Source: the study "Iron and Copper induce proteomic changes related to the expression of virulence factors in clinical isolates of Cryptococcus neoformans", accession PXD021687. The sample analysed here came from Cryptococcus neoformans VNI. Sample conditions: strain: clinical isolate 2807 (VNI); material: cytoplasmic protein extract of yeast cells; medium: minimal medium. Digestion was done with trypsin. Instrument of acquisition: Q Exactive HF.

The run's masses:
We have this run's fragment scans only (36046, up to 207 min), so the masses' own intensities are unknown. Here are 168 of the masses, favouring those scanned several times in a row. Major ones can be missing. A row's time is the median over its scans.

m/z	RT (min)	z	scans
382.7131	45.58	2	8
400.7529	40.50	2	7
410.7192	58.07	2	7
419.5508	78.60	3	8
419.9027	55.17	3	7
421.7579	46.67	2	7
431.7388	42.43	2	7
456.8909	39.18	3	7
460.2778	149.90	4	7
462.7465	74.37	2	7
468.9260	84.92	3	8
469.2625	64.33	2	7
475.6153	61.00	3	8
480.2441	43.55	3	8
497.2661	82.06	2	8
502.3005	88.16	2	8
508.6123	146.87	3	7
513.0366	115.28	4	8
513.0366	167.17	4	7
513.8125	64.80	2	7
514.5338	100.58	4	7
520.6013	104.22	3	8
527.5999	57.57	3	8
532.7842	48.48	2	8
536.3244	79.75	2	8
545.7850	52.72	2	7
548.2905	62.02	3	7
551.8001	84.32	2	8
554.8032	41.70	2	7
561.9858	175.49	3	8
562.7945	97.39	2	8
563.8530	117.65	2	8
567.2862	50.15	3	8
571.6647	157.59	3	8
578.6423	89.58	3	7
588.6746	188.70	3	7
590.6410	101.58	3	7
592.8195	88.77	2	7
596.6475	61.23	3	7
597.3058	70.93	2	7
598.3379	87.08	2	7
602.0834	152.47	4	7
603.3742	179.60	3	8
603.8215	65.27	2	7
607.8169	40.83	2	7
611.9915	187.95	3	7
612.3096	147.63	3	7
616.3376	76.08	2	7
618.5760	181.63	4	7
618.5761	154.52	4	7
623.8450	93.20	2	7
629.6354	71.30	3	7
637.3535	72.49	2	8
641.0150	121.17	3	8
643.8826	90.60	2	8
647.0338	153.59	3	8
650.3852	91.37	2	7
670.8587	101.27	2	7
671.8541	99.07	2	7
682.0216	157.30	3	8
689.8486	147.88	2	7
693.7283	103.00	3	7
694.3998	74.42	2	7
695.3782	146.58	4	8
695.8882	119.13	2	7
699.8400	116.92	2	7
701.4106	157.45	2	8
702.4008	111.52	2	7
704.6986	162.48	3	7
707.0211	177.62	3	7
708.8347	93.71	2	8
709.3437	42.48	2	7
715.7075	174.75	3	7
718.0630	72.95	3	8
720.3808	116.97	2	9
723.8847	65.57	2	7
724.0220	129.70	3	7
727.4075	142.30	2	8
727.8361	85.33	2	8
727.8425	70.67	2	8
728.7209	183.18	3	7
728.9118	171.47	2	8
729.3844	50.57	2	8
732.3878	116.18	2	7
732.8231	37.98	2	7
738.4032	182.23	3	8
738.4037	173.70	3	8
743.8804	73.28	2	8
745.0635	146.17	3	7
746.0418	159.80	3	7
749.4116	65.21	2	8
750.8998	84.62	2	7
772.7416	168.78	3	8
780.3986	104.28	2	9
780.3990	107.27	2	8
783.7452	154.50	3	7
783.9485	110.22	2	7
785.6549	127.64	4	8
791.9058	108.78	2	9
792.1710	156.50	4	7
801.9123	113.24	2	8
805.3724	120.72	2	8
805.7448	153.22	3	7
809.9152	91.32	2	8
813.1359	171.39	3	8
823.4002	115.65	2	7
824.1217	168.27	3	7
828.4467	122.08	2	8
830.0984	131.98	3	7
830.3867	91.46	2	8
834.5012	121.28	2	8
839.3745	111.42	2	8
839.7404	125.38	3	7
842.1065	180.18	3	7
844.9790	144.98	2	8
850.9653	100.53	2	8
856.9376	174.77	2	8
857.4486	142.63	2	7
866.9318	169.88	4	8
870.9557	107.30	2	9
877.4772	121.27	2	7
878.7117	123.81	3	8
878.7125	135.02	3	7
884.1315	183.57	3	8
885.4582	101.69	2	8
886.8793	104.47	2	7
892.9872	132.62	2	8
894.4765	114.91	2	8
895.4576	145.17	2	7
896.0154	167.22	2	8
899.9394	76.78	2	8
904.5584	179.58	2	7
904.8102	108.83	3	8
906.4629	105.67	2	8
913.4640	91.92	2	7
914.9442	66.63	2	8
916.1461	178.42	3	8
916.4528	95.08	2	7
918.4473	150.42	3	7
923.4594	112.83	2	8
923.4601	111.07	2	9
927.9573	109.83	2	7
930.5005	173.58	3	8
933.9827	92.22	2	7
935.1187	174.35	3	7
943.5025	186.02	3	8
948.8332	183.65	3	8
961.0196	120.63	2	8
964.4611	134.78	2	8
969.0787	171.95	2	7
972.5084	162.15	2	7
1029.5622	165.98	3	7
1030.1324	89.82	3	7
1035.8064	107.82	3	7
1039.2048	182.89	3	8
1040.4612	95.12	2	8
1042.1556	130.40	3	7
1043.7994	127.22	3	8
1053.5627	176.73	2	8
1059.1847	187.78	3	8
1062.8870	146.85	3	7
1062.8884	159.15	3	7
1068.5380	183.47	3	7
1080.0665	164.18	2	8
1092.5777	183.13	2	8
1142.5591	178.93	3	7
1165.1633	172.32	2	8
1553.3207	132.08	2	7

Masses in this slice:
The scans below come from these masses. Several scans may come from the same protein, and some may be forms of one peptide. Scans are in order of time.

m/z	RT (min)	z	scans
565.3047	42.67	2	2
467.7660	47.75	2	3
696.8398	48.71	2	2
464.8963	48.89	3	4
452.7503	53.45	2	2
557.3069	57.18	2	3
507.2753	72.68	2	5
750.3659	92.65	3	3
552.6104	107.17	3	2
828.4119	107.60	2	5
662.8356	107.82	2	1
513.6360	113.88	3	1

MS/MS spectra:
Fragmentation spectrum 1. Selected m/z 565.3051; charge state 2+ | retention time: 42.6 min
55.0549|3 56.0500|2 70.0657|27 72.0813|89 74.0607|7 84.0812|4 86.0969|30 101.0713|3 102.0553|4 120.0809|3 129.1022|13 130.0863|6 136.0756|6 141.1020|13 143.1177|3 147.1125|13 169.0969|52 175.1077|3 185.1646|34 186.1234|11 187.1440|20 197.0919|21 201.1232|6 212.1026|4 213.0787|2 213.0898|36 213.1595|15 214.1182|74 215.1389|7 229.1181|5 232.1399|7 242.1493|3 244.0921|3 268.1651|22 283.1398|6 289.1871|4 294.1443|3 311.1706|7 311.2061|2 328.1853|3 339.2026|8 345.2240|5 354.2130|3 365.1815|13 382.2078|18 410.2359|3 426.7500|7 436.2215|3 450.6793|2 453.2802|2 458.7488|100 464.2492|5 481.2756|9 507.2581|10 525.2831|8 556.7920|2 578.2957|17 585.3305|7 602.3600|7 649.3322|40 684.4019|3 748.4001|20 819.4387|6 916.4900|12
Top hit: VNPAVAAAM[Oxidation]AAK
How sure: 99%
Also possible: n/a
Source protein: 40S ribosomal protein S26 (CNAG_05525, J9VZT6)
Peaks accounted for: {"147.1125": "y1", "289.1871": "y3", "436.2215": "y4", "507.2581": "y5", "578.2957": "y6", "649.3322": "y7", "748.4001": "y8", "819.4387": "y9", "916.4900": "y10", "458.7488": "y10^2", "214.1182": "b2", "311.1706": "b3", "382.2078": "b4", "481.2756": "b5", "129.1022": "y1-H2O", "130.0863": "y1-NH3", "201.1232": "y2-NH3", "585.3305": "y7-CH4SO", "684.4019": "y8-CH4SO", "426.7500": "y10-CH4SO^2", "197.0919": "b2-NH3", "294.1443": "b3-NH3", "365.1815": "b4-NH3", "464.2492": "b5-NH3", "186.1234": "a2", "354.2130": "a4", "453.2802": "a5", "556.7920": "parent-NH3^2", "141.1020": "internal-PA-CO", "169.0969": "internal-PA", "212.1026": "internal-NP", "242.1493": "internal-AVA", "268.1651": "internal-PAV", "283.1398": "internal-NPA", "339.2026": "internal-PAVA", "410.2359": "internal-PAVAA", "70.0657": "imm(P)", "72.0813": "imm(V)", "84.0812": "imm(K-NH3)"}

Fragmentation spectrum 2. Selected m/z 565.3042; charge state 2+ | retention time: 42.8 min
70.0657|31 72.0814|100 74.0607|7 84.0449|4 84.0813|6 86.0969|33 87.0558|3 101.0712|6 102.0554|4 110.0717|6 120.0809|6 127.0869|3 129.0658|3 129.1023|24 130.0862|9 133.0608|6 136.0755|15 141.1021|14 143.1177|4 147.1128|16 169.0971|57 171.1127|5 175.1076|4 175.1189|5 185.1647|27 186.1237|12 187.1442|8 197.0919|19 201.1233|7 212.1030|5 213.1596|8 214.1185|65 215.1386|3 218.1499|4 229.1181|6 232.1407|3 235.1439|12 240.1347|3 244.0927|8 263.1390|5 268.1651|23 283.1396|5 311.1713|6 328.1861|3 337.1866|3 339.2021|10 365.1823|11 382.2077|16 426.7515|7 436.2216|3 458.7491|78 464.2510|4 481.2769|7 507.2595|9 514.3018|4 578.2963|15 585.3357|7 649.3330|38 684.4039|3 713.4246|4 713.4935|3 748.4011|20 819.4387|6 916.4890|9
Same precursor as scan 1 and at about the same time. Recurring here: scan 1's y4, y5, y6, y7, y8, y9, y10 and y10^2.
Top hit: VNPAVAAAM[Oxidation]AAK
How sure: 99%
Also possible: n/a
Source protein: 40S ribosomal protein S26 (CNAG_05525, J9VZT6)
Peaks accounted for: {"147.1128": "y1", "218.1499": "y2", "436.2216": "y4", "507.2595": "y5", "578.2963": "y6", "649.3330": "y7", "748.4011": "y8", "819.4387": "y9", "916.4890": "y10", "458.7491": "y10^2", "214.1185": "b2", "311.1713": "b3", "382.2077": "b4", "481.2769": "b5", "129.1023": "y1-H2O", "130.0862": "y1-NH3", "201.1233": "y2-NH3", "514.3018": "y6-CH4SO", "585.3357": "y7-CH4SO", "684.4039": "y8-CH4SO", "426.7515": "y10-CH4SO^2", "197.0919": "b2-NH3", "365.1823": "b4-NH3", "464.2510": "b5-NH3", "186.1237": "a2", "141.1021": "internal-PA-CO", "143.1177": "internal-AV-CO", "169.0971": "internal-PA", "171.1127": "internal-AV", "212.1030": "internal-NP", "268.1651": "internal-PAV", "283.1396": "internal-NPA", "339.2021": "internal-PAVA", "70.0657": "imm(P)", "72.0814": "imm(V)", "84.0813": "imm(K-NH3)", "87.0558": "imm(N)"}

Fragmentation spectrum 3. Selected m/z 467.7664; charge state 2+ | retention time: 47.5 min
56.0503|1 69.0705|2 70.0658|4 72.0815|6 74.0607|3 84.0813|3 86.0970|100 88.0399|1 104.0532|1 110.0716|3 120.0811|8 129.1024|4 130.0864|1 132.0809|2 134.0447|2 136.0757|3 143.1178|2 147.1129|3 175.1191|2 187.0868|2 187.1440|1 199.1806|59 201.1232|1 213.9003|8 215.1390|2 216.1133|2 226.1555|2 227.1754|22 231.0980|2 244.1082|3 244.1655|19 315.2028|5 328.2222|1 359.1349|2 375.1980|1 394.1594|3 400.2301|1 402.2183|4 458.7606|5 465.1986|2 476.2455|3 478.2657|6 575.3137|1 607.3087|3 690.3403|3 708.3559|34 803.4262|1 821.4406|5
Top hit: ILTEYAPK
How sure: 99%
Also possible: n/a
Source protein: Chitin deacetylase 1 (CDA1, J9VPD7)
Peaks accounted for: {"147.1129": "y1", "244.1655": "y2", "315.2028": "y3", "478.2657": "y4", "607.3087": "y5", "708.3559": "y6", "821.4406": "y7", "227.1754": "b2", "328.2222": "b3", "129.1024": "y1-H2O", "130.0864": "y1-NH3", "226.1555": "y2-H2O", "690.3403": "y6-H2O", "803.4262": "y7-H2O", "402.2183": "y7-H2O^2", "199.1806": "a2", "458.7606": "parent-H2O^2", "187.1440": "internal-LT-CO", "215.1390": "internal-LT", "231.0980": "internal-TE", "394.1594": "internal-TEY", "465.1986": "internal-TEYA", "70.0658": "imm(P)", "74.0607": "imm(T)", "84.0813": "imm(K-NH3)", "86.0970": "imm(L/I)", "136.0757": "imm(Y)"}

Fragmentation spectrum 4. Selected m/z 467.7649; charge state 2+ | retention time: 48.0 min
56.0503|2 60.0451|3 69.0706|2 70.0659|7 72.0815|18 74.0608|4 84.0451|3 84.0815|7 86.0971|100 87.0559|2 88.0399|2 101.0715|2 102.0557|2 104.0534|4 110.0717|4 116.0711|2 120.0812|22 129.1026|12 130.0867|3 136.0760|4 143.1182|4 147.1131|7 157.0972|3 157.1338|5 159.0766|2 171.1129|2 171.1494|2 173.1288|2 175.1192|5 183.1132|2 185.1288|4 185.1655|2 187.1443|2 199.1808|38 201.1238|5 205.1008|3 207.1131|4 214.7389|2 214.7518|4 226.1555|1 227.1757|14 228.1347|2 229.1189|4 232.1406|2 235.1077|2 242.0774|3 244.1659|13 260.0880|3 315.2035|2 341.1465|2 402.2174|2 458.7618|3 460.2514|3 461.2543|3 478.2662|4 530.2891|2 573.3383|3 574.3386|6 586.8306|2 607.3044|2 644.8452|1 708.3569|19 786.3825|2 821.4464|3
Same precursor as scan 3 and at about the same time. The peaks in common include scan 3's b2, y1, y2, y3, y4, y5, y6 and y7.
Top hit: ILTEYAPK
How sure: 99%
Also possible: n/a
Source protein: Chitin deacetylase 1 (CDA1, J9VPD7)
Peaks accounted for: {"147.1131": "y1", "244.1659": "y2", "315.2035": "y3", "478.2662": "y4", "607.3044": "y5", "708.3569": "y6", "821.4464": "y7", "227.1757": "b2", "129.1026": "y1-H2O", "130.0867": "y1-NH3", "226.1555": "y2-H2O", "402.2174": "y7-H2O^2", "199.1808": "a2", "458.7618": "parent-H2O^2", "207.1131": "internal-YA-CO", "235.1077": "internal-YA", "70.0659": "imm(P)", "74.0608": "imm(T)", "84.0451": "imm(E-H2O)", "84.0815": "imm(K-NH3)", "86.0971": "imm(L/I)", "102.0557": "imm(E)", "136.0760": "imm(Y)"}

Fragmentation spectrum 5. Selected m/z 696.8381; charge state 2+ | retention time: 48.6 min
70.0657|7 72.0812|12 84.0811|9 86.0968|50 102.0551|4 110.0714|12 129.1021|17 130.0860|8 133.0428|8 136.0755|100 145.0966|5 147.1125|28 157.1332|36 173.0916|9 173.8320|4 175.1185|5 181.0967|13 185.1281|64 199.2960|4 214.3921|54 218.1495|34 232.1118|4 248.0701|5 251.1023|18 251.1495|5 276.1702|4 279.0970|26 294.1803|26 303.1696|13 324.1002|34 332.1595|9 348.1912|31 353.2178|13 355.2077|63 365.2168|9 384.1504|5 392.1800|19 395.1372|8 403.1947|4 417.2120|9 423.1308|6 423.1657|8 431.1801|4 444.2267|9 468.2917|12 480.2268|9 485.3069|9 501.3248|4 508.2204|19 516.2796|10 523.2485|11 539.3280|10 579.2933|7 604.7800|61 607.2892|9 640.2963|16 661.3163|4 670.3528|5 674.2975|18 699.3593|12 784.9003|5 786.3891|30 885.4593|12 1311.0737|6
Top hit: LAYC[Carbamidomethyl]VSC[Carbamidomethyl]AIHAK
How sure: 90%
Also possible: n/a
Source protein: 40S ribosomal protein S26 (CNAG_05525, J9VZT6)
Peaks accounted for: {"147.1125": "y1", "218.1495": "y2", "355.2077": "y3", "468.2917": "y4", "539.3280": "y5", "699.3593": "y6", "786.3891": "y7", "885.4593": "y8", "523.2485": "y9^2", "604.7800": "y10^2", "640.2963": "y11^2", "185.1281": "b2", "348.1912": "b3", "508.2204": "b4", "607.2892": "b5", "129.1021": "y1-H2O", "130.0860": "y1-NH3", "157.1332": "a2", "480.2268": "a4", "579.2933": "a5", "248.0701": "internal-SC[Carbamidomethyl]", "251.1495": "internal-IH", "324.1002": "internal-YC[Carbamidomethyl]", "395.1372": "internal-AYC[Carbamidomethyl]", "423.1657": "internal-YC[Carbamidomethyl]V", "72.0812": "imm(V)", "84.0811": "imm(K-NH3)", "86.0968": "imm(L/I)", "110.0714": "imm(H)", "133.0428": "imm(C(cam))", "136.0755": "imm(Y)"}

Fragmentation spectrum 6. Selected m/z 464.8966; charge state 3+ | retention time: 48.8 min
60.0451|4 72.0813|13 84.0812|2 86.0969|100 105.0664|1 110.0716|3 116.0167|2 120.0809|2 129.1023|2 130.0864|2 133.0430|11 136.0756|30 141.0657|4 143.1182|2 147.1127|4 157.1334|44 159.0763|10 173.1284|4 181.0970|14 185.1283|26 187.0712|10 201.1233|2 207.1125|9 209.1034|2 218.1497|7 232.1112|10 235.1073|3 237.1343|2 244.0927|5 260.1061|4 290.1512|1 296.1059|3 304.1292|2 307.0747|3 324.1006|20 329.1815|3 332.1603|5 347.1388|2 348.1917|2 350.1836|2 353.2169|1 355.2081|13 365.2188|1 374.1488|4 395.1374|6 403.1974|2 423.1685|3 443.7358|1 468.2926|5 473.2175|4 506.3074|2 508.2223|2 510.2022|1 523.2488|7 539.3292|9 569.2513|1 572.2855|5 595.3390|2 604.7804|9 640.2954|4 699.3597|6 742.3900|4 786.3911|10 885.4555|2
The same neutral mass as scan 5, in a different charge state and at about the same time. Shared peaks include that scan's y4, y5, y6, y7, y8, y9^2, y10^2 and y11^2.
Top hit: LAYC[Carbamidomethyl]VSC[Carbamidomethyl]AIHAK
How sure: 99%
Also possible: n/a
Source protein: 40S ribosomal protein S26 (CNAG_05525, J9VZT6)
Peaks accounted for: {"147.1127": "y1", "218.1497": "y2", "355.2081": "y3", "468.2926": "y4", "539.3292": "y5", "699.3597": "y6", "350.1836": "y6^2", "786.3911": "y7", "885.4555": "y8", "523.2488": "y9^2", "604.7804": "y10^2", "640.2954": "y11^2", "185.1283": "b2", "348.1917": "b3", "508.2223": "b4", "129.1023": "y1-H2O", "130.0864": "y1-NH3", "201.1233": "y2-NH3", "157.1334": "a2", "207.1125": "internal-AY-CO", "209.1034": "internal-HA", "232.1112": "internal-C[Carbamidomethyl]V-CO", "235.1073": "internal-AY", "260.1061": "internal-C[Carbamidomethyl]V", "296.1059": "internal-YC[Carbamidomethyl]-CO", "324.1006": "internal-YC[Carbamidomethyl]", "347.1388": "internal-C[Carbamidomethyl]VS", "395.1374": "internal-AYC[Carbamidomethyl]", "423.1685": "internal-YC[Carbamidomethyl]V", "510.2022": "internal-YC[Carbamidomethyl]VS", "60.0451": "imm(S)", "72.0813": "imm(V)", "84.0812": "imm(K-NH3)", "86.0969": "imm(L/I)", "110.0716": "imm(H)", "133.0430": "imm(C(cam))", "136.0756": "imm(Y)"}

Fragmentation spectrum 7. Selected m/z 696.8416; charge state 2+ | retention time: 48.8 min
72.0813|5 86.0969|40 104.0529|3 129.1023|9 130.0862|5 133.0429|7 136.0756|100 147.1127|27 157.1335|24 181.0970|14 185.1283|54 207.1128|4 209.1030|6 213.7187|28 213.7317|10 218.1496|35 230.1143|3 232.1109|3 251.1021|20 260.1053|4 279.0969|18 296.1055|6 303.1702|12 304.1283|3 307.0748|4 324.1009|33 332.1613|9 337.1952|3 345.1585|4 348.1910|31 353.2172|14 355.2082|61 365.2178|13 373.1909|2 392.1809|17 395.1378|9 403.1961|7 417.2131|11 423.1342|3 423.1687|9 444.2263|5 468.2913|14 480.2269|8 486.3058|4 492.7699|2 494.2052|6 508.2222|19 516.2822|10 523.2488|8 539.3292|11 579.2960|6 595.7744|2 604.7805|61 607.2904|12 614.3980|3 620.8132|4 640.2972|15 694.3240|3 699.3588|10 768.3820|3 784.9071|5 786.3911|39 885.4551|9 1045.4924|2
Same neutral mass as scan 6, at another charge and at about the same time. The peaks in common include that scan's y4, y5, y6, y7, y8, y9^2, y10^2 and y11^2.
Top hit: LAYC[Carbamidomethyl]VSC[Carbamidomethyl]AIHAK
How sure: 99%
Also possible: n/a
Source protein: 40S ribosomal protein S26 (CNAG_05525, J9VZT6)
Peaks accounted for: {"147.1127": "y1", "218.1496": "y2", "355.2082": "y3", "468.2913": "y4", "539.3292": "y5", "699.3588": "y6", "786.3911": "y7", "885.4551": "y8", "1045.4924": "y9", "523.2488": "y9^2", "604.7805": "y10^2", "640.2972": "y11^2", "185.1283": "b2", "348.1910": "b3", "508.2222": "b4", "607.2904": "b5", "694.3240": "b6", "129.1023": "y1-H2O", "130.0862": "y1-NH3", "337.1952": "y3-H2O", "768.3820": "y7-H2O", "595.7744": "y10-H2O^2", "157.1335": "a2", "480.2269": "a4", "579.2960": "a5", "209.1030": "internal-HA", "232.1109": "internal-C[Carbamidomethyl]V-CO", "260.1053": "internal-C[Carbamidomethyl]V", "296.1055": "internal-YC[Carbamidomethyl]-CO", "324.1009": "internal-YC[Carbamidomethyl]", "345.1585": "internal-C[Carbamidomethyl]AI", "395.1378": "internal-AYC[Carbamidomethyl]", "423.1687": "internal-YC[Carbamidomethyl]V", "494.2052": "internal-AYC[Carbamidomethyl]V", "72.0813": "imm(V)", "86.0969": "imm(L/I)", "133.0429": "imm(C(cam))", "136.0756": "imm(Y)"}

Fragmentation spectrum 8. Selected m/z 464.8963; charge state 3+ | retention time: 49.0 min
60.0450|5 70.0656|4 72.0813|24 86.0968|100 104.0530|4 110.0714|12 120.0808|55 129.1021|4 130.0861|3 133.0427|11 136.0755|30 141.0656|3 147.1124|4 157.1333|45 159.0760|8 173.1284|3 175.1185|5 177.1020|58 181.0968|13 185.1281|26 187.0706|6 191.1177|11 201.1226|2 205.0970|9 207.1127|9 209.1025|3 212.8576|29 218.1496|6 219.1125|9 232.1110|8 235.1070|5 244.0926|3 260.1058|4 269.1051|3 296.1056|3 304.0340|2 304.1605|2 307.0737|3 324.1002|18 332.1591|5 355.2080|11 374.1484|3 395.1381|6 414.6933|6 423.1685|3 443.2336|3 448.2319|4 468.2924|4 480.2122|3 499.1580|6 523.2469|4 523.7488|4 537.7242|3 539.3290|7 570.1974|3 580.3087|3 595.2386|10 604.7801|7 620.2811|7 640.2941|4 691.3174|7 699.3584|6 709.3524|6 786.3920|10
The same precursor as scan 6 and at about the same time. Recurring here: that scan's y3, y4, y5, y6, y7, y9^2, y10^2 and y11^2.
Top hit: LAYC[Carbamidomethyl]VSC[Carbamidomethyl]AIHAK
How sure: 99%
Also possible: n/a
Source protein: 40S ribosomal protein S26 (CNAG_05525, J9VZT6)
Peaks accounted for: {"147.1124": "y1", "218.1496": "y2", "355.2080": "y3", "468.2924": "y4", "539.3290": "y5", "699.3584": "y6", "786.3920": "y7", "443.2336": "y8^2", "523.2469": "y9^2", "604.7801": "y10^2", "640.2941": "y11^2", "185.1281": "b2", "129.1021": "y1-H2O", "130.0861": "y1-NH3", "201.1226": "y2-NH3", "157.1333": "a2", "207.1127": "internal-AY-CO", "209.1025": "internal-HA", "232.1110": "internal-C[Carbamidomethyl]V-CO", "235.1070": "internal-AY", "260.1058": "internal-C[Carbamidomethyl]V", "296.1056": "internal-YC[Carbamidomethyl]-CO", "324.1002": "internal-YC[Carbamidomethyl]", "395.1381": "internal-AYC[Carbamidomethyl]", "423.1685": "internal-YC[Carbamidomethyl]V", "60.0450": "imm(S)", "72.0813": "imm(V)", "86.0968": "imm(L/I)", "110.0714": "imm(H)", "133.0427": "imm(C(cam))", "136.0755": "imm(Y)", "523.7488": "y9^2 iso1"}

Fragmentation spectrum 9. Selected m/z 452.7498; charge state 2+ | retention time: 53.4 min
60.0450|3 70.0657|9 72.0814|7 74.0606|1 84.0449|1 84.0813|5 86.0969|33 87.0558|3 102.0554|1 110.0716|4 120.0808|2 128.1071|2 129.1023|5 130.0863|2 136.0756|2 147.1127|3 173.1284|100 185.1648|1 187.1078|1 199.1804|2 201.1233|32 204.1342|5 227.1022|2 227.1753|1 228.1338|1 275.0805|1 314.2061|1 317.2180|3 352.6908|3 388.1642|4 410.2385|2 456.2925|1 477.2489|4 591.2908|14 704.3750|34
Top hit: SIINC[Carbamidomethyl]LGK
How sure: 99%
Also possible: n/a
Source protein: Chitin deacetylase 1 (CDA1, J9VPD7)
Peaks accounted for: {"147.1127": "y1", "204.1342": "y2", "317.2180": "y3", "477.2489": "y4", "591.2908": "y5", "704.3750": "y6", "352.6908": "y6^2", "201.1233": "b2", "314.2061": "b3", "129.1023": "y1-H2O", "130.0863": "y1-NH3", "187.1078": "y2-NH3", "410.2385": "b4-H2O", "60.0450": "a1", "173.1284": "a2", "199.1804": "internal-II-CO", "227.1753": "internal-II", "228.1338": "internal-IN", "275.0805": "internal-NC[Carbamidomethyl]", "388.1642": "internal-INC[Carbamidomethyl]", "84.0813": "imm(K-NH3)", "86.0969": "imm(L/I)", "87.0558": "imm(N)"}

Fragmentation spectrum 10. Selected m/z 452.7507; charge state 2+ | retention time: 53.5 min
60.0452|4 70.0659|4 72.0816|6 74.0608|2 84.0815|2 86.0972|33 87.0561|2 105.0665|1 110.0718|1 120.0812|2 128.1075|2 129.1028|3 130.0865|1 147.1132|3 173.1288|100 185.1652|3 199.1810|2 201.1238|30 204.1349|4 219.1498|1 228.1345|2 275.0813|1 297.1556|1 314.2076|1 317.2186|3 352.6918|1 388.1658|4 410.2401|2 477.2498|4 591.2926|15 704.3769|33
Same precursor as scan 9 and at about the same time. Shared peaks include that scan's b3, y1, y2, y3, y4, y5, y6 and y6^2.
Top hit: SIINC[Carbamidomethyl]LGK
How sure: 99%
Also possible: n/a
Source protein: Chitin deacetylase 1 (CDA1, J9VPD7)
Peaks accounted for: {"147.1132": "y1", "204.1349": "y2", "317.2186": "y3", "477.2498": "y4", "591.2926": "y5", "704.3769": "y6", "352.6918": "y6^2", "201.1238": "b2", "314.2076": "b3", "129.1028": "y1-H2O", "130.0865": "y1-NH3", "410.2401": "b4-H2O", "60.0452": "a1", "173.1288": "a2", "228.1345": "internal-IN", "275.0813": "internal-NC[Carbamidomethyl]", "388.1658": "internal-INC[Carbamidomethyl]", "84.0815": "imm(K-NH3)", "86.0972": "imm(L/I)", "87.0561": "imm(N)"}

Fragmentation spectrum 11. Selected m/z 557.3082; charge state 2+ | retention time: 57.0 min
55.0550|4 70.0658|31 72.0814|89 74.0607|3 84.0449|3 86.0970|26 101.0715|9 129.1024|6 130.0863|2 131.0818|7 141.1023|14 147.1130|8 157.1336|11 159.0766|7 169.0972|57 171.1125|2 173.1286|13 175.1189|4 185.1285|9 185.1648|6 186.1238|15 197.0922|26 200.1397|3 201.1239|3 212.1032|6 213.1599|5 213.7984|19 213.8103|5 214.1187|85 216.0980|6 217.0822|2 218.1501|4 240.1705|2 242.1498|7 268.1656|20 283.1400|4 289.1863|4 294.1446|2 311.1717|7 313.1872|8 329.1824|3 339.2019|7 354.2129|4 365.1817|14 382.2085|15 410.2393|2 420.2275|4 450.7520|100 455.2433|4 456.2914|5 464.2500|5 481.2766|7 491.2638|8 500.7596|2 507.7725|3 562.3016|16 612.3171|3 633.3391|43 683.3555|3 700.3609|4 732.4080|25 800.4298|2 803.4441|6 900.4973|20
Compared with scan 2, this peptide measures about 15.99 Da lighter. Recurring here: that scan's b2, b3, b4, b5, y1 and y2. Moved by the same mass: scan 2's y4 to 420.2275, y5 to 491.2638, y6 to 562.3016, y7 to 633.3391, y8 to 732.4080.
Top hit: VNPAVAAAMAAK
How sure: 99%
Also possible: n/a
Source protein: 40S ribosomal protein S26 (CNAG_05525, J9VZT6)
Peaks accounted for: {"147.1130": "y1", "218.1501": "y2", "289.1863": "y3", "420.2275": "y4", "491.2638": "y5", "562.3016": "y6", "633.3391": "y7", "732.4080": "y8", "803.4441": "y9", "900.4973": "y10", "450.7520": "y10^2", "507.7725": "y11^2", "214.1187": "b2", "311.1717": "b3", "382.2085": "b4", "481.2766": "b5", "129.1024": "y1-H2O", "130.0863": "y1-NH3", "200.1397": "y2-H2O", "201.1239": "y2-NH3", "197.0922": "b2-NH3", "294.1446": "b3-NH3", "365.1817": "b4-NH3", "464.2500": "b5-NH3", "186.1238": "a2", "354.2129": "a4", "141.1023": "internal-PA-CO", "169.0972": "internal-PA", "171.1125": "internal-AV", "212.1032": "internal-NP", "242.1498": "internal-AVA", "268.1656": "internal-PAV", "283.1400": "internal-NPA", "313.1872": "internal-AVAA", "339.2019": "internal-PAVA", "410.2393": "internal-PAVAA", "70.0658": "imm(P)", "72.0814": "imm(V)"}

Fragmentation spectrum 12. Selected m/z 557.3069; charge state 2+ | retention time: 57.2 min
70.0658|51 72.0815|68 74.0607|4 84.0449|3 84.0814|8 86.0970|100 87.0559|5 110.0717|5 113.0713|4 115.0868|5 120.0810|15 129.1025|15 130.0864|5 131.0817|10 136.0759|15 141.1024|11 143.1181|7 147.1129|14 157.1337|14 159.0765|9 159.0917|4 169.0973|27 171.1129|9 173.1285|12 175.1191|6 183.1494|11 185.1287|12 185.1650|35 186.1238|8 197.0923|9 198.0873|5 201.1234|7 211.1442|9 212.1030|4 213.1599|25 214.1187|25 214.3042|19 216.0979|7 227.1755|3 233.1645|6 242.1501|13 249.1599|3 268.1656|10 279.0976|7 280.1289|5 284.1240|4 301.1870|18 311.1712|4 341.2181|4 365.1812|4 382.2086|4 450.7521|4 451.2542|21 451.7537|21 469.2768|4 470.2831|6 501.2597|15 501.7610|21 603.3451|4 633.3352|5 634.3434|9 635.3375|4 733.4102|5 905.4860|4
Same precursor as scan 11 and at about the same time. Recurring here: that scan's b2, b3, b4, y1, y7 and y10^2.
Top hit: VNPAVAAAMAAK
How sure: 90%
Also possible: n/a
Source protein: 40S ribosomal protein S26 (CNAG_05525, J9VZT6)
Peaks accounted for: {"147.1129": "y1", "633.3352": "y7", "450.7521": "y10^2", "214.1187": "b2", "311.1712": "b3", "382.2086": "b4", "129.1025": "y1-H2O", "130.0864": "y1-NH3", "201.1234": "y2-NH3", "197.0923": "b2-NH3", "365.1812": "b4-NH3", "186.1238": "a2", "242.1501": "internal-AVA", "268.1656": "internal-PAV", "70.0658": "imm(P)", "72.0815": "imm(V)", "84.0814": "imm(K-NH3)", "87.0559": "imm(N)"}

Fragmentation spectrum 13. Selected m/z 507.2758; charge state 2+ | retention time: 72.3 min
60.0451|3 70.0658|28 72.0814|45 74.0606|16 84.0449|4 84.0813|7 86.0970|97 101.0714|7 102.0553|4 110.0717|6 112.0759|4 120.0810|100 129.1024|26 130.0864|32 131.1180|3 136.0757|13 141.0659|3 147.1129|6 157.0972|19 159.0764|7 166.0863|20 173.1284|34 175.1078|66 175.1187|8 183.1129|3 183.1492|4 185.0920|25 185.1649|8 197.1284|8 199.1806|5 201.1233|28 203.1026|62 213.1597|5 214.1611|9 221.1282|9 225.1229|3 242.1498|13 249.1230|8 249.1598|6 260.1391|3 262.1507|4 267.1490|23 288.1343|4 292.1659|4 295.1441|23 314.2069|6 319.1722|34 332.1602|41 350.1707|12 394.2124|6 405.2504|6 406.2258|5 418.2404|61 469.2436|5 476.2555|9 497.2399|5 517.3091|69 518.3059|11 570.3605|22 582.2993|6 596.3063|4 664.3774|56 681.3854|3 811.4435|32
Top hit: TTFFVVGSR
How sure: 99%
Also possible: n/a
Source protein: Chitin deacetylase 1 (CDA1, J9VPD7)
Peaks accounted for: {"175.1187": "y1", "262.1507": "y2", "319.1722": "y3", "418.2404": "y4", "517.3091": "y5", "664.3774": "y6", "811.4435": "y7", "406.2258": "y7^2", "203.1026": "b2", "350.1707": "b3", "497.2399": "b4", "596.3063": "b5", "185.0920": "b2-H2O", "332.1602": "b3-H2O", "74.0606": "a1", "175.1078": "a2", "469.2436": "a4", "129.1024": "internal-VG-CO", "157.0972": "internal-VG", "221.1282": "internal-TF-CO", "249.1230": "internal-TF", "267.1490": "internal-FF-CO", "295.1441": "internal-FF", "394.2124": "internal-FFV", "60.0451": "imm(S)", "72.0814": "imm(V)", "120.0810": "imm(F)"}

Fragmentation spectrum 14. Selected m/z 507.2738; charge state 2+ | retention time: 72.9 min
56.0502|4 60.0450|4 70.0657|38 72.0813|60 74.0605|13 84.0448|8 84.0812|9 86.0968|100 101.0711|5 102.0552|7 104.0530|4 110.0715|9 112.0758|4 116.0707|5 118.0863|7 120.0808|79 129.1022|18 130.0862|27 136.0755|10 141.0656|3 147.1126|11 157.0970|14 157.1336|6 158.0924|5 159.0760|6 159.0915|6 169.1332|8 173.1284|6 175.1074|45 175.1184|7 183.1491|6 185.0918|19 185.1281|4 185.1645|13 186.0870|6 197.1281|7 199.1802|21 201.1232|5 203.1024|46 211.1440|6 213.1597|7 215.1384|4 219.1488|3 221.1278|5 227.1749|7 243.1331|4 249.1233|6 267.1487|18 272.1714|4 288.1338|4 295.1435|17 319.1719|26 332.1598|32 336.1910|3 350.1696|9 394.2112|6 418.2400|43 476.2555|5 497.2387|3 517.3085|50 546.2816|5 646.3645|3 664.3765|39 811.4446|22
Same precursor as scan 13. Shared peaks include scan 13's b3, b4, y1, y3, y4, y5, y6 and y7.
Top hit: TTFFVVGSR
How sure: 99%
Also possible: n/a
Source protein: Chitin deacetylase 1 (CDA1, J9VPD7)
Peaks accounted for: {"175.1184": "y1", "319.1719": "y3", "418.2400": "y4", "517.3085": "y5", "664.3765": "y6", "811.4446": "y7", "203.1024": "b2", "350.1696": "b3", "497.2387": "b4", "158.0924": "y1-NH3", "646.3645": "y6-H2O", "185.0918": "b2-H2O", "332.1598": "b3-H2O", "74.0605": "a1", "175.1074": "a2", "129.1022": "internal-VG-CO", "157.0970": "internal-VG", "221.1278": "internal-TF-CO", "249.1233": "internal-TF", "267.1487": "internal-FF-CO", "295.1435": "internal-FF", "394.2112": "internal-FFV", "60.0450": "imm(S)", "72.0813": "imm(V)", "120.0808": "imm(F)"}

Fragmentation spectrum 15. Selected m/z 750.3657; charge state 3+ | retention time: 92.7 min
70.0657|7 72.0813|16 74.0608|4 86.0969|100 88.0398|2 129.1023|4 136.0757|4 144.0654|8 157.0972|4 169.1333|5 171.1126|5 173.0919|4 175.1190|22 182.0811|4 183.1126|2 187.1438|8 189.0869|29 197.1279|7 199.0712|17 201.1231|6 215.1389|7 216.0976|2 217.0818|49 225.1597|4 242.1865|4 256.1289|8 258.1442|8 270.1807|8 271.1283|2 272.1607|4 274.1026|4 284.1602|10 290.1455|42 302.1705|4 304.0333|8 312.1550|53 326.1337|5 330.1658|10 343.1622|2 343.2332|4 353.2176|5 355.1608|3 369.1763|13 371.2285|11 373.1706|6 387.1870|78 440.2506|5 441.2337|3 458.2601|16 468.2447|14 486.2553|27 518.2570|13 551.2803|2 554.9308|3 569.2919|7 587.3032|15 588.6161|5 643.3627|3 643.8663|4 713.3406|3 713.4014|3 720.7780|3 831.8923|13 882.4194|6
Top hit: DTLGVTPNTFRPPYGDIDDR
How sure: 90%
Also possible: n/a
Source protein: Chitin deacetylase 1 (CDA1, J9VPD7)
Peaks accounted for: {"175.1190": "y1", "290.1455": "y2", "518.2570": "y4", "831.8923": "y14^2", "882.4194": "y15^2", "217.0818": "b2", "330.1658": "b3", "387.1870": "b4", "486.2553": "b5", "587.3032": "b6", "199.0712": "b2-H2O", "312.1550": "b3-H2O", "369.1763": "b4-H2O", "468.2447": "b5-H2O", "569.2919": "b6-H2O", "88.0398": "a1", "189.0869": "a2", "302.1705": "a3", "458.2601": "a5", "129.1023": "internal-GV-CO", "157.0972": "internal-GV", "171.1126": "internal-LG", "183.1126": "internal-VT-H2O", "187.1438": "internal-TL-CO", "197.1279": "internal-TL-H2O", "201.1231": "internal-VT", "215.1389": "internal-TL", "216.0976": "internal-NT", "258.1442": "internal-GVT", "270.1807": "internal-LGV", "272.1607": "internal-TLG", "371.2285": "internal-TLGV", "70.0657": "imm(P)", "72.0813": "imm(V)", "74.0608": "imm(T)", "86.0969": "imm(L/I)", "136.0757": "imm(Y)"}

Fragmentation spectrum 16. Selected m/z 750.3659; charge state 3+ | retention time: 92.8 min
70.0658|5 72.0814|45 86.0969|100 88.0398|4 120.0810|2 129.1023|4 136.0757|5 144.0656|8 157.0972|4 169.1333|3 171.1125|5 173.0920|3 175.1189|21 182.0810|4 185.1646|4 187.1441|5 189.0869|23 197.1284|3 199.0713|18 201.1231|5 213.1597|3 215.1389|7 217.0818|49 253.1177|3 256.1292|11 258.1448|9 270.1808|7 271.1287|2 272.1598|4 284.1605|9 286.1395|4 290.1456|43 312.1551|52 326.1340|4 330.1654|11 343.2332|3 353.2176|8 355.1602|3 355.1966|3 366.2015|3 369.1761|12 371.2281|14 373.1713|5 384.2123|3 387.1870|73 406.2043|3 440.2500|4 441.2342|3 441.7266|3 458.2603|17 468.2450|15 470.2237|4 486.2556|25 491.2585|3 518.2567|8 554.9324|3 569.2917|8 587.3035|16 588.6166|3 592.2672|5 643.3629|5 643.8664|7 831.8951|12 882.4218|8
The same precursor as scan 15 and at about the same time. Recurring here: scan 15's b4, b5, b6, y1, y2, y4, y14^2 and y15^2.
Top hit: DTLGVTPNTFRPPYGDIDDR
How sure: 90%
Also possible: n/a
Source protein: Chitin deacetylase 1 (CDA1, J9VPD7)
Peaks accounted for: {"175.1189": "y1", "290.1456": "y2", "518.2567": "y4", "831.8951": "y14^2", "882.4218": "y15^2", "217.0818": "b2", "330.1654": "b3", "387.1870": "b4", "486.2556": "b5", "587.3035": "b6", "199.0713": "b2-H2O", "312.1551": "b3-H2O", "369.1761": "b4-H2O", "468.2450": "b5-H2O", "569.2917": "b6-H2O", "88.0398": "a1", "189.0869": "a2", "458.2603": "a5", "129.1023": "internal-GV-CO", "157.0972": "internal-GV", "171.1125": "internal-LG", "187.1441": "internal-TL-CO", "197.1284": "internal-TL-H2O", "201.1231": "internal-VT", "215.1389": "internal-TL", "258.1448": "internal-GVT", "270.1808": "internal-LGV", "272.1598": "internal-TLG", "286.1395": "internal-GDI", "355.1966": "internal-GVTP", "371.2281": "internal-TLGV", "70.0658": "imm(P)", "72.0814": "imm(V)", "86.0969": "imm(L/I)", "120.0810": "imm(F)", "136.0757": "imm(Y)"}

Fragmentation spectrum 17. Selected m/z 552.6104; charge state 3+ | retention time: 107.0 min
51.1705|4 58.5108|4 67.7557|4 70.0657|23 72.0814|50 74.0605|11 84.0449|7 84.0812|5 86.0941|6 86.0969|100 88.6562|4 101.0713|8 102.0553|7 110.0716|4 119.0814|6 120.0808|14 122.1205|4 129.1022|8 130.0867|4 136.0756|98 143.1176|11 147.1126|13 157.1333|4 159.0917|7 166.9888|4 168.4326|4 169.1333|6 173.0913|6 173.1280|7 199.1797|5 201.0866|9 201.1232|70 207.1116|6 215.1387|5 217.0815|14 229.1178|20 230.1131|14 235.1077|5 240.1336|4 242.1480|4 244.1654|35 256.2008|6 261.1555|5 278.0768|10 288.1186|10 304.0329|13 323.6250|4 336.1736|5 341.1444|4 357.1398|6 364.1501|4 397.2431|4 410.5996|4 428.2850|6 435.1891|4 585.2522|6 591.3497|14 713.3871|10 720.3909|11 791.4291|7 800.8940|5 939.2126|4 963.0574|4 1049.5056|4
Top hit: DLSEASVYAEYALPK
How sure: 99%
Also possible: n/a
Source protein: 40S ribosomal protein S26 (CNAG_05525, J9VZT6)
Peaks accounted for: {"147.1126": "y1", "74.0605": "y1^2", "244.1654": "y2", "428.2850": "y4", "591.3497": "y5", "720.3909": "y6", "791.4291": "y7", "229.1178": "b2", "129.1022": "y1-H2O", "130.0867": "y1-NH3", "585.2522": "b6-H2O", "201.1232": "a2", "173.0913": "internal-EA-CO", "201.0866": "internal-EA", "207.1116": "internal-YA-CO", "217.0815": "internal-SE", "235.1077": "internal-YA", "288.1186": "internal-SEA", "364.1501": "internal-YAE", "435.1891": "internal-AEYA", "70.0657": "imm(P)", "72.0814": "imm(V)", "84.0449": "imm(E-H2O)", "84.0812": "imm(K-NH3)", "86.0969": "imm(L/I)", "102.0553": "imm(E)", "136.0756": "imm(Y)"}

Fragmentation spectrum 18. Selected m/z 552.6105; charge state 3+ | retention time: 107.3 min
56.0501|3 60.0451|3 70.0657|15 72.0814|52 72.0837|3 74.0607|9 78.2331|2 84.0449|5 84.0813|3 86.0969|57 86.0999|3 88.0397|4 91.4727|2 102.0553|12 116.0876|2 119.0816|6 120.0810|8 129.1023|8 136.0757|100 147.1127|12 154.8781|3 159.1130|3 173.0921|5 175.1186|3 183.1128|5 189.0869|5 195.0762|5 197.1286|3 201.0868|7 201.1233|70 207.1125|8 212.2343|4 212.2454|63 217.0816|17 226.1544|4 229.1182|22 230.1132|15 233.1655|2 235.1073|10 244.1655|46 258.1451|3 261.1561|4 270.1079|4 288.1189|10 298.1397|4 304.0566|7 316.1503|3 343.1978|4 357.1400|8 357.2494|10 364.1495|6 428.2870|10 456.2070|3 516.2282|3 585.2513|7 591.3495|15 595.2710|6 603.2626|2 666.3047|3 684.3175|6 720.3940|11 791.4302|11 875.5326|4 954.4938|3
The same precursor as scan 17 and at about the same time. Recurring here: scan 17's b2, y1, y1^2, y2, y4, y5, y6 and y7.
Top hit: DLSEASVYAEYALPK
How sure: 99%
Also possible: n/a
Source protein: 40S ribosomal protein S26 (CNAG_05525, J9VZT6)
Peaks accounted for: {"147.1127": "y1", "74.0607": "y1^2", "244.1655": "y2", "357.2494": "y3", "428.2870": "y4", "591.3495": "y5", "720.3940": "y6", "791.4302": "y7", "954.4938": "y8", "229.1182": "b2", "316.1503": "b3", "516.2282": "b5", "603.2626": "b6", "129.1023": "y1-H2O", "226.1544": "y2-H2O", "298.1397": "b3-H2O", "585.2513": "b6-H2O", "684.3175": "b7-H2O", "88.0397": "a1", "201.1233": "a2", "173.0921": "internal-EA-CO", "189.0869": "internal-SE-CO", "201.0868": "internal-EA", "207.1125": "internal-YA-CO", "217.0816": "internal-SE", "235.1073": "internal-YA", "258.1451": "internal-ASV", "270.1079": "internal-SEA-H2O", "288.1189": "internal-SEA", "364.1495": "internal-YAE", "60.0451": "imm(S)", "70.0657": "imm(P)", "72.0814": "imm(V)", "84.0449": "imm(E-H2O)", "84.0813": "imm(K-NH3)", "86.0969": "imm(L/I)", "102.0553": "imm(E)", "136.0757": "imm(Y)"}

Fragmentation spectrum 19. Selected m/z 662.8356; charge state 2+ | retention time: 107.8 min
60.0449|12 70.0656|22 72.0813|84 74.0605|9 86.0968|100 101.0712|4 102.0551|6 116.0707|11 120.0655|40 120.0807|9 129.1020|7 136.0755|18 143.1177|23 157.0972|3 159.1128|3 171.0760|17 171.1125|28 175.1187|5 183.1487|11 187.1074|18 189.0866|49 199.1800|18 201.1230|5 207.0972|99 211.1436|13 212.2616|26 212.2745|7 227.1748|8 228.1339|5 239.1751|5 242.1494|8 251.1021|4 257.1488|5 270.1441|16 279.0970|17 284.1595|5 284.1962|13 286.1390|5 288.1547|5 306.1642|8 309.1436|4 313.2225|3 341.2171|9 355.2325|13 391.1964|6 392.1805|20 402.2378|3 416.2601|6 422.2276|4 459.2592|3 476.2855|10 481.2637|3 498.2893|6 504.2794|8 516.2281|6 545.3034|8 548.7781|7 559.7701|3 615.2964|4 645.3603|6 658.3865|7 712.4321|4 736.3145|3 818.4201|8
Top hit: no confident match

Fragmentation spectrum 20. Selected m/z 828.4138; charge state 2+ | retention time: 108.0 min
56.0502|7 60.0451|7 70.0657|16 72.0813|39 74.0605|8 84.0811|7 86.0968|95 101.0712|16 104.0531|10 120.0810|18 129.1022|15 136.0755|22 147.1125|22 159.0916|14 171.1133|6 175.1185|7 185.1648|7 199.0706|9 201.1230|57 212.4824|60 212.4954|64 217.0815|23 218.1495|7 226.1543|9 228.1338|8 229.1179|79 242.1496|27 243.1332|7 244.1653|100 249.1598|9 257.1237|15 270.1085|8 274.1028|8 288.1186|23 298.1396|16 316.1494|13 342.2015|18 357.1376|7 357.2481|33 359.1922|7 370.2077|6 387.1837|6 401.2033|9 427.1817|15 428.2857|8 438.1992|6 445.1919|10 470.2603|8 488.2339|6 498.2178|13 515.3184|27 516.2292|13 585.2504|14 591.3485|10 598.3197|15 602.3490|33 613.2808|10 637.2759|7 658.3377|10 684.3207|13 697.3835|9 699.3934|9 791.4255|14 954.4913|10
Same neutral mass as scan 18, in a different charge state. The peaks in common include scan 18's b5, y1, y2, y3, y4, y5, y7 and y8.
Top hit: DLSEASVYAEYALPK
How sure: 99%
Also possible: n/a
Source protein: 40S ribosomal protein S26 (CNAG_05525, J9VZT6)
Peaks accounted for: {"147.1125": "y1", "244.1653": "y2", "357.2481": "y3", "428.2857": "y4", "591.3485": "y5", "791.4255": "y7", "954.4913": "y8", "229.1179": "b2", "316.1494": "b3", "445.1919": "b4", "516.2292": "b5", "129.1022": "y1-H2O", "226.1543": "y2-H2O", "298.1396": "b3-H2O", "427.1817": "b4-H2O", "498.2178": "b5-H2O", "585.2504": "b6-H2O", "684.3207": "b7-H2O", "201.1230": "a2", "488.2339": "a5", "199.0706": "internal-SE-H2O", "217.0815": "internal-SE", "270.1085": "internal-SEA-H2O", "288.1186": "internal-SEA", "387.1837": "internal-EASV", "401.2033": "internal-LSEA", "60.0451": "imm(S)", "70.0657": "imm(P)", "72.0813": "imm(V)", "84.0811": "imm(K-NH3)", "86.0968": "imm(L/I)", "136.0755": "imm(Y)"}

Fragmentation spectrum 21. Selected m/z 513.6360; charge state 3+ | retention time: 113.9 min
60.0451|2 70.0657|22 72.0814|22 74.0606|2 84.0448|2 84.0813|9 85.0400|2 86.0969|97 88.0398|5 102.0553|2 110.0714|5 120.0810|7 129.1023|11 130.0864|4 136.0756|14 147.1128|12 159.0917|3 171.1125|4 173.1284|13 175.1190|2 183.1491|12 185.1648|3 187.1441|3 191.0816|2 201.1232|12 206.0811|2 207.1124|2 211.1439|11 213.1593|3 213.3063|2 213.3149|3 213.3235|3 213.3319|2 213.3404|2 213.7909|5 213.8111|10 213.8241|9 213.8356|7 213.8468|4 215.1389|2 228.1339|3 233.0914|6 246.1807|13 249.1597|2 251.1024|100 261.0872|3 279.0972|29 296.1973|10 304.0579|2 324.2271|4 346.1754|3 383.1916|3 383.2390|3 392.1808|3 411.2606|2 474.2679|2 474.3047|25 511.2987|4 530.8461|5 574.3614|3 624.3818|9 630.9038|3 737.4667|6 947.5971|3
Top hit: DYLSLPIILQHVK
How sure: 99%
Also possible: n/a
Source protein: U4/U6 snRNA-associated-splicing factor PRP24 (CNAG_03888, J9VGX5)
Peaks accounted for: {"147.1128": "y1", "74.0606": "y1^2", "246.1807": "y2", "383.2390": "y3", "511.2987": "y4", "624.3818": "y5", "737.4667": "y6", "947.5971": "y8", "474.3047": "y8^2", "530.8461": "y9^2", "574.3614": "y10^2", "630.9038": "y11^2", "279.0972": "b2", "392.1808": "b3", "129.1023": "y1-H2O", "130.0864": "y1-NH3", "261.0872": "b2-H2O", "88.0398": "a1", "251.1024": "a2", "173.1284": "internal-LS-CO", "183.1491": "internal-LP-CO", "201.1232": "internal-LS", "211.1439": "internal-LP", "324.2271": "internal-LPI", "411.2606": "internal-LSLP", "60.0451": "imm(S)", "70.0657": "imm(P)", "72.0814": "imm(V)", "84.0448": "imm(Q-NH3)", "84.0813": "imm(K-NH3)", "86.0969": "imm(L/I)", "110.0714": "imm(H)", "136.0756": "imm(Y)"}

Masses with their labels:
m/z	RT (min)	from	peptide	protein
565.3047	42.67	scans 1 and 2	VNPAVAAAM[Oxidation]AAK	40S ribosomal protein S26 (J9VZT6)
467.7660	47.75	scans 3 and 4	ILTEYAPK	CDA1
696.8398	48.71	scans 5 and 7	LAYC[Carbamidomethyl]VSC[Carbamidomethyl]AIHAK	40S ribosomal protein S26 (J9VZT6)
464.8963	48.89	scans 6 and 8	LAYC[Carbamidomethyl]VSC[Carbamidomethyl]AIHAK	40S ribosomal protein S26 (J9VZT6)
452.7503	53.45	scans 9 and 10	SIINC[Carbamidomethyl]LGK	CDA1
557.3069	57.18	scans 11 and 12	VNPAVAAAMAAK	40S ribosomal protein S26 (J9VZT6)
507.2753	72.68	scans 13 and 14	TTFFVVGSR	CDA1
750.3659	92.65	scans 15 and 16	DTLGVTPNTFRPPYGDIDDR	CDA1
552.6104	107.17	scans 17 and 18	DLSEASVYAEYALPK	40S ribosomal protein S26 (J9VZT6)
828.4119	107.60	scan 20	DLSEASVYAEYALPK	40S ribosomal protein S26 (J9VZT6)
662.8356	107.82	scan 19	unassigned	-
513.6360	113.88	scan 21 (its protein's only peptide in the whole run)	DYLSLPIILQHVK	U4/U6 snRNA-associated-splicing factor PRP24 (J9VGX5) (rests on one peptide)

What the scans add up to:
- Scans 1, 2, 5, 6, 7, 8, 11, 12, 17, 18 and 20: 3 peptides of 40S ribosomal protein S26 (CNAG_05525, J9VZT6). These scans cover residues 52-66, 71-82 and 114-125 of its 132 residues.
- Scans 3, 4, 9, 10, 13, 14, 15 and 16: 4 peptides of Chitin deacetylase 1 (CDA1, J9VPD7). These scans cover residues 187-195, 244-263, 314-321 and 359-366 of its 470 residues.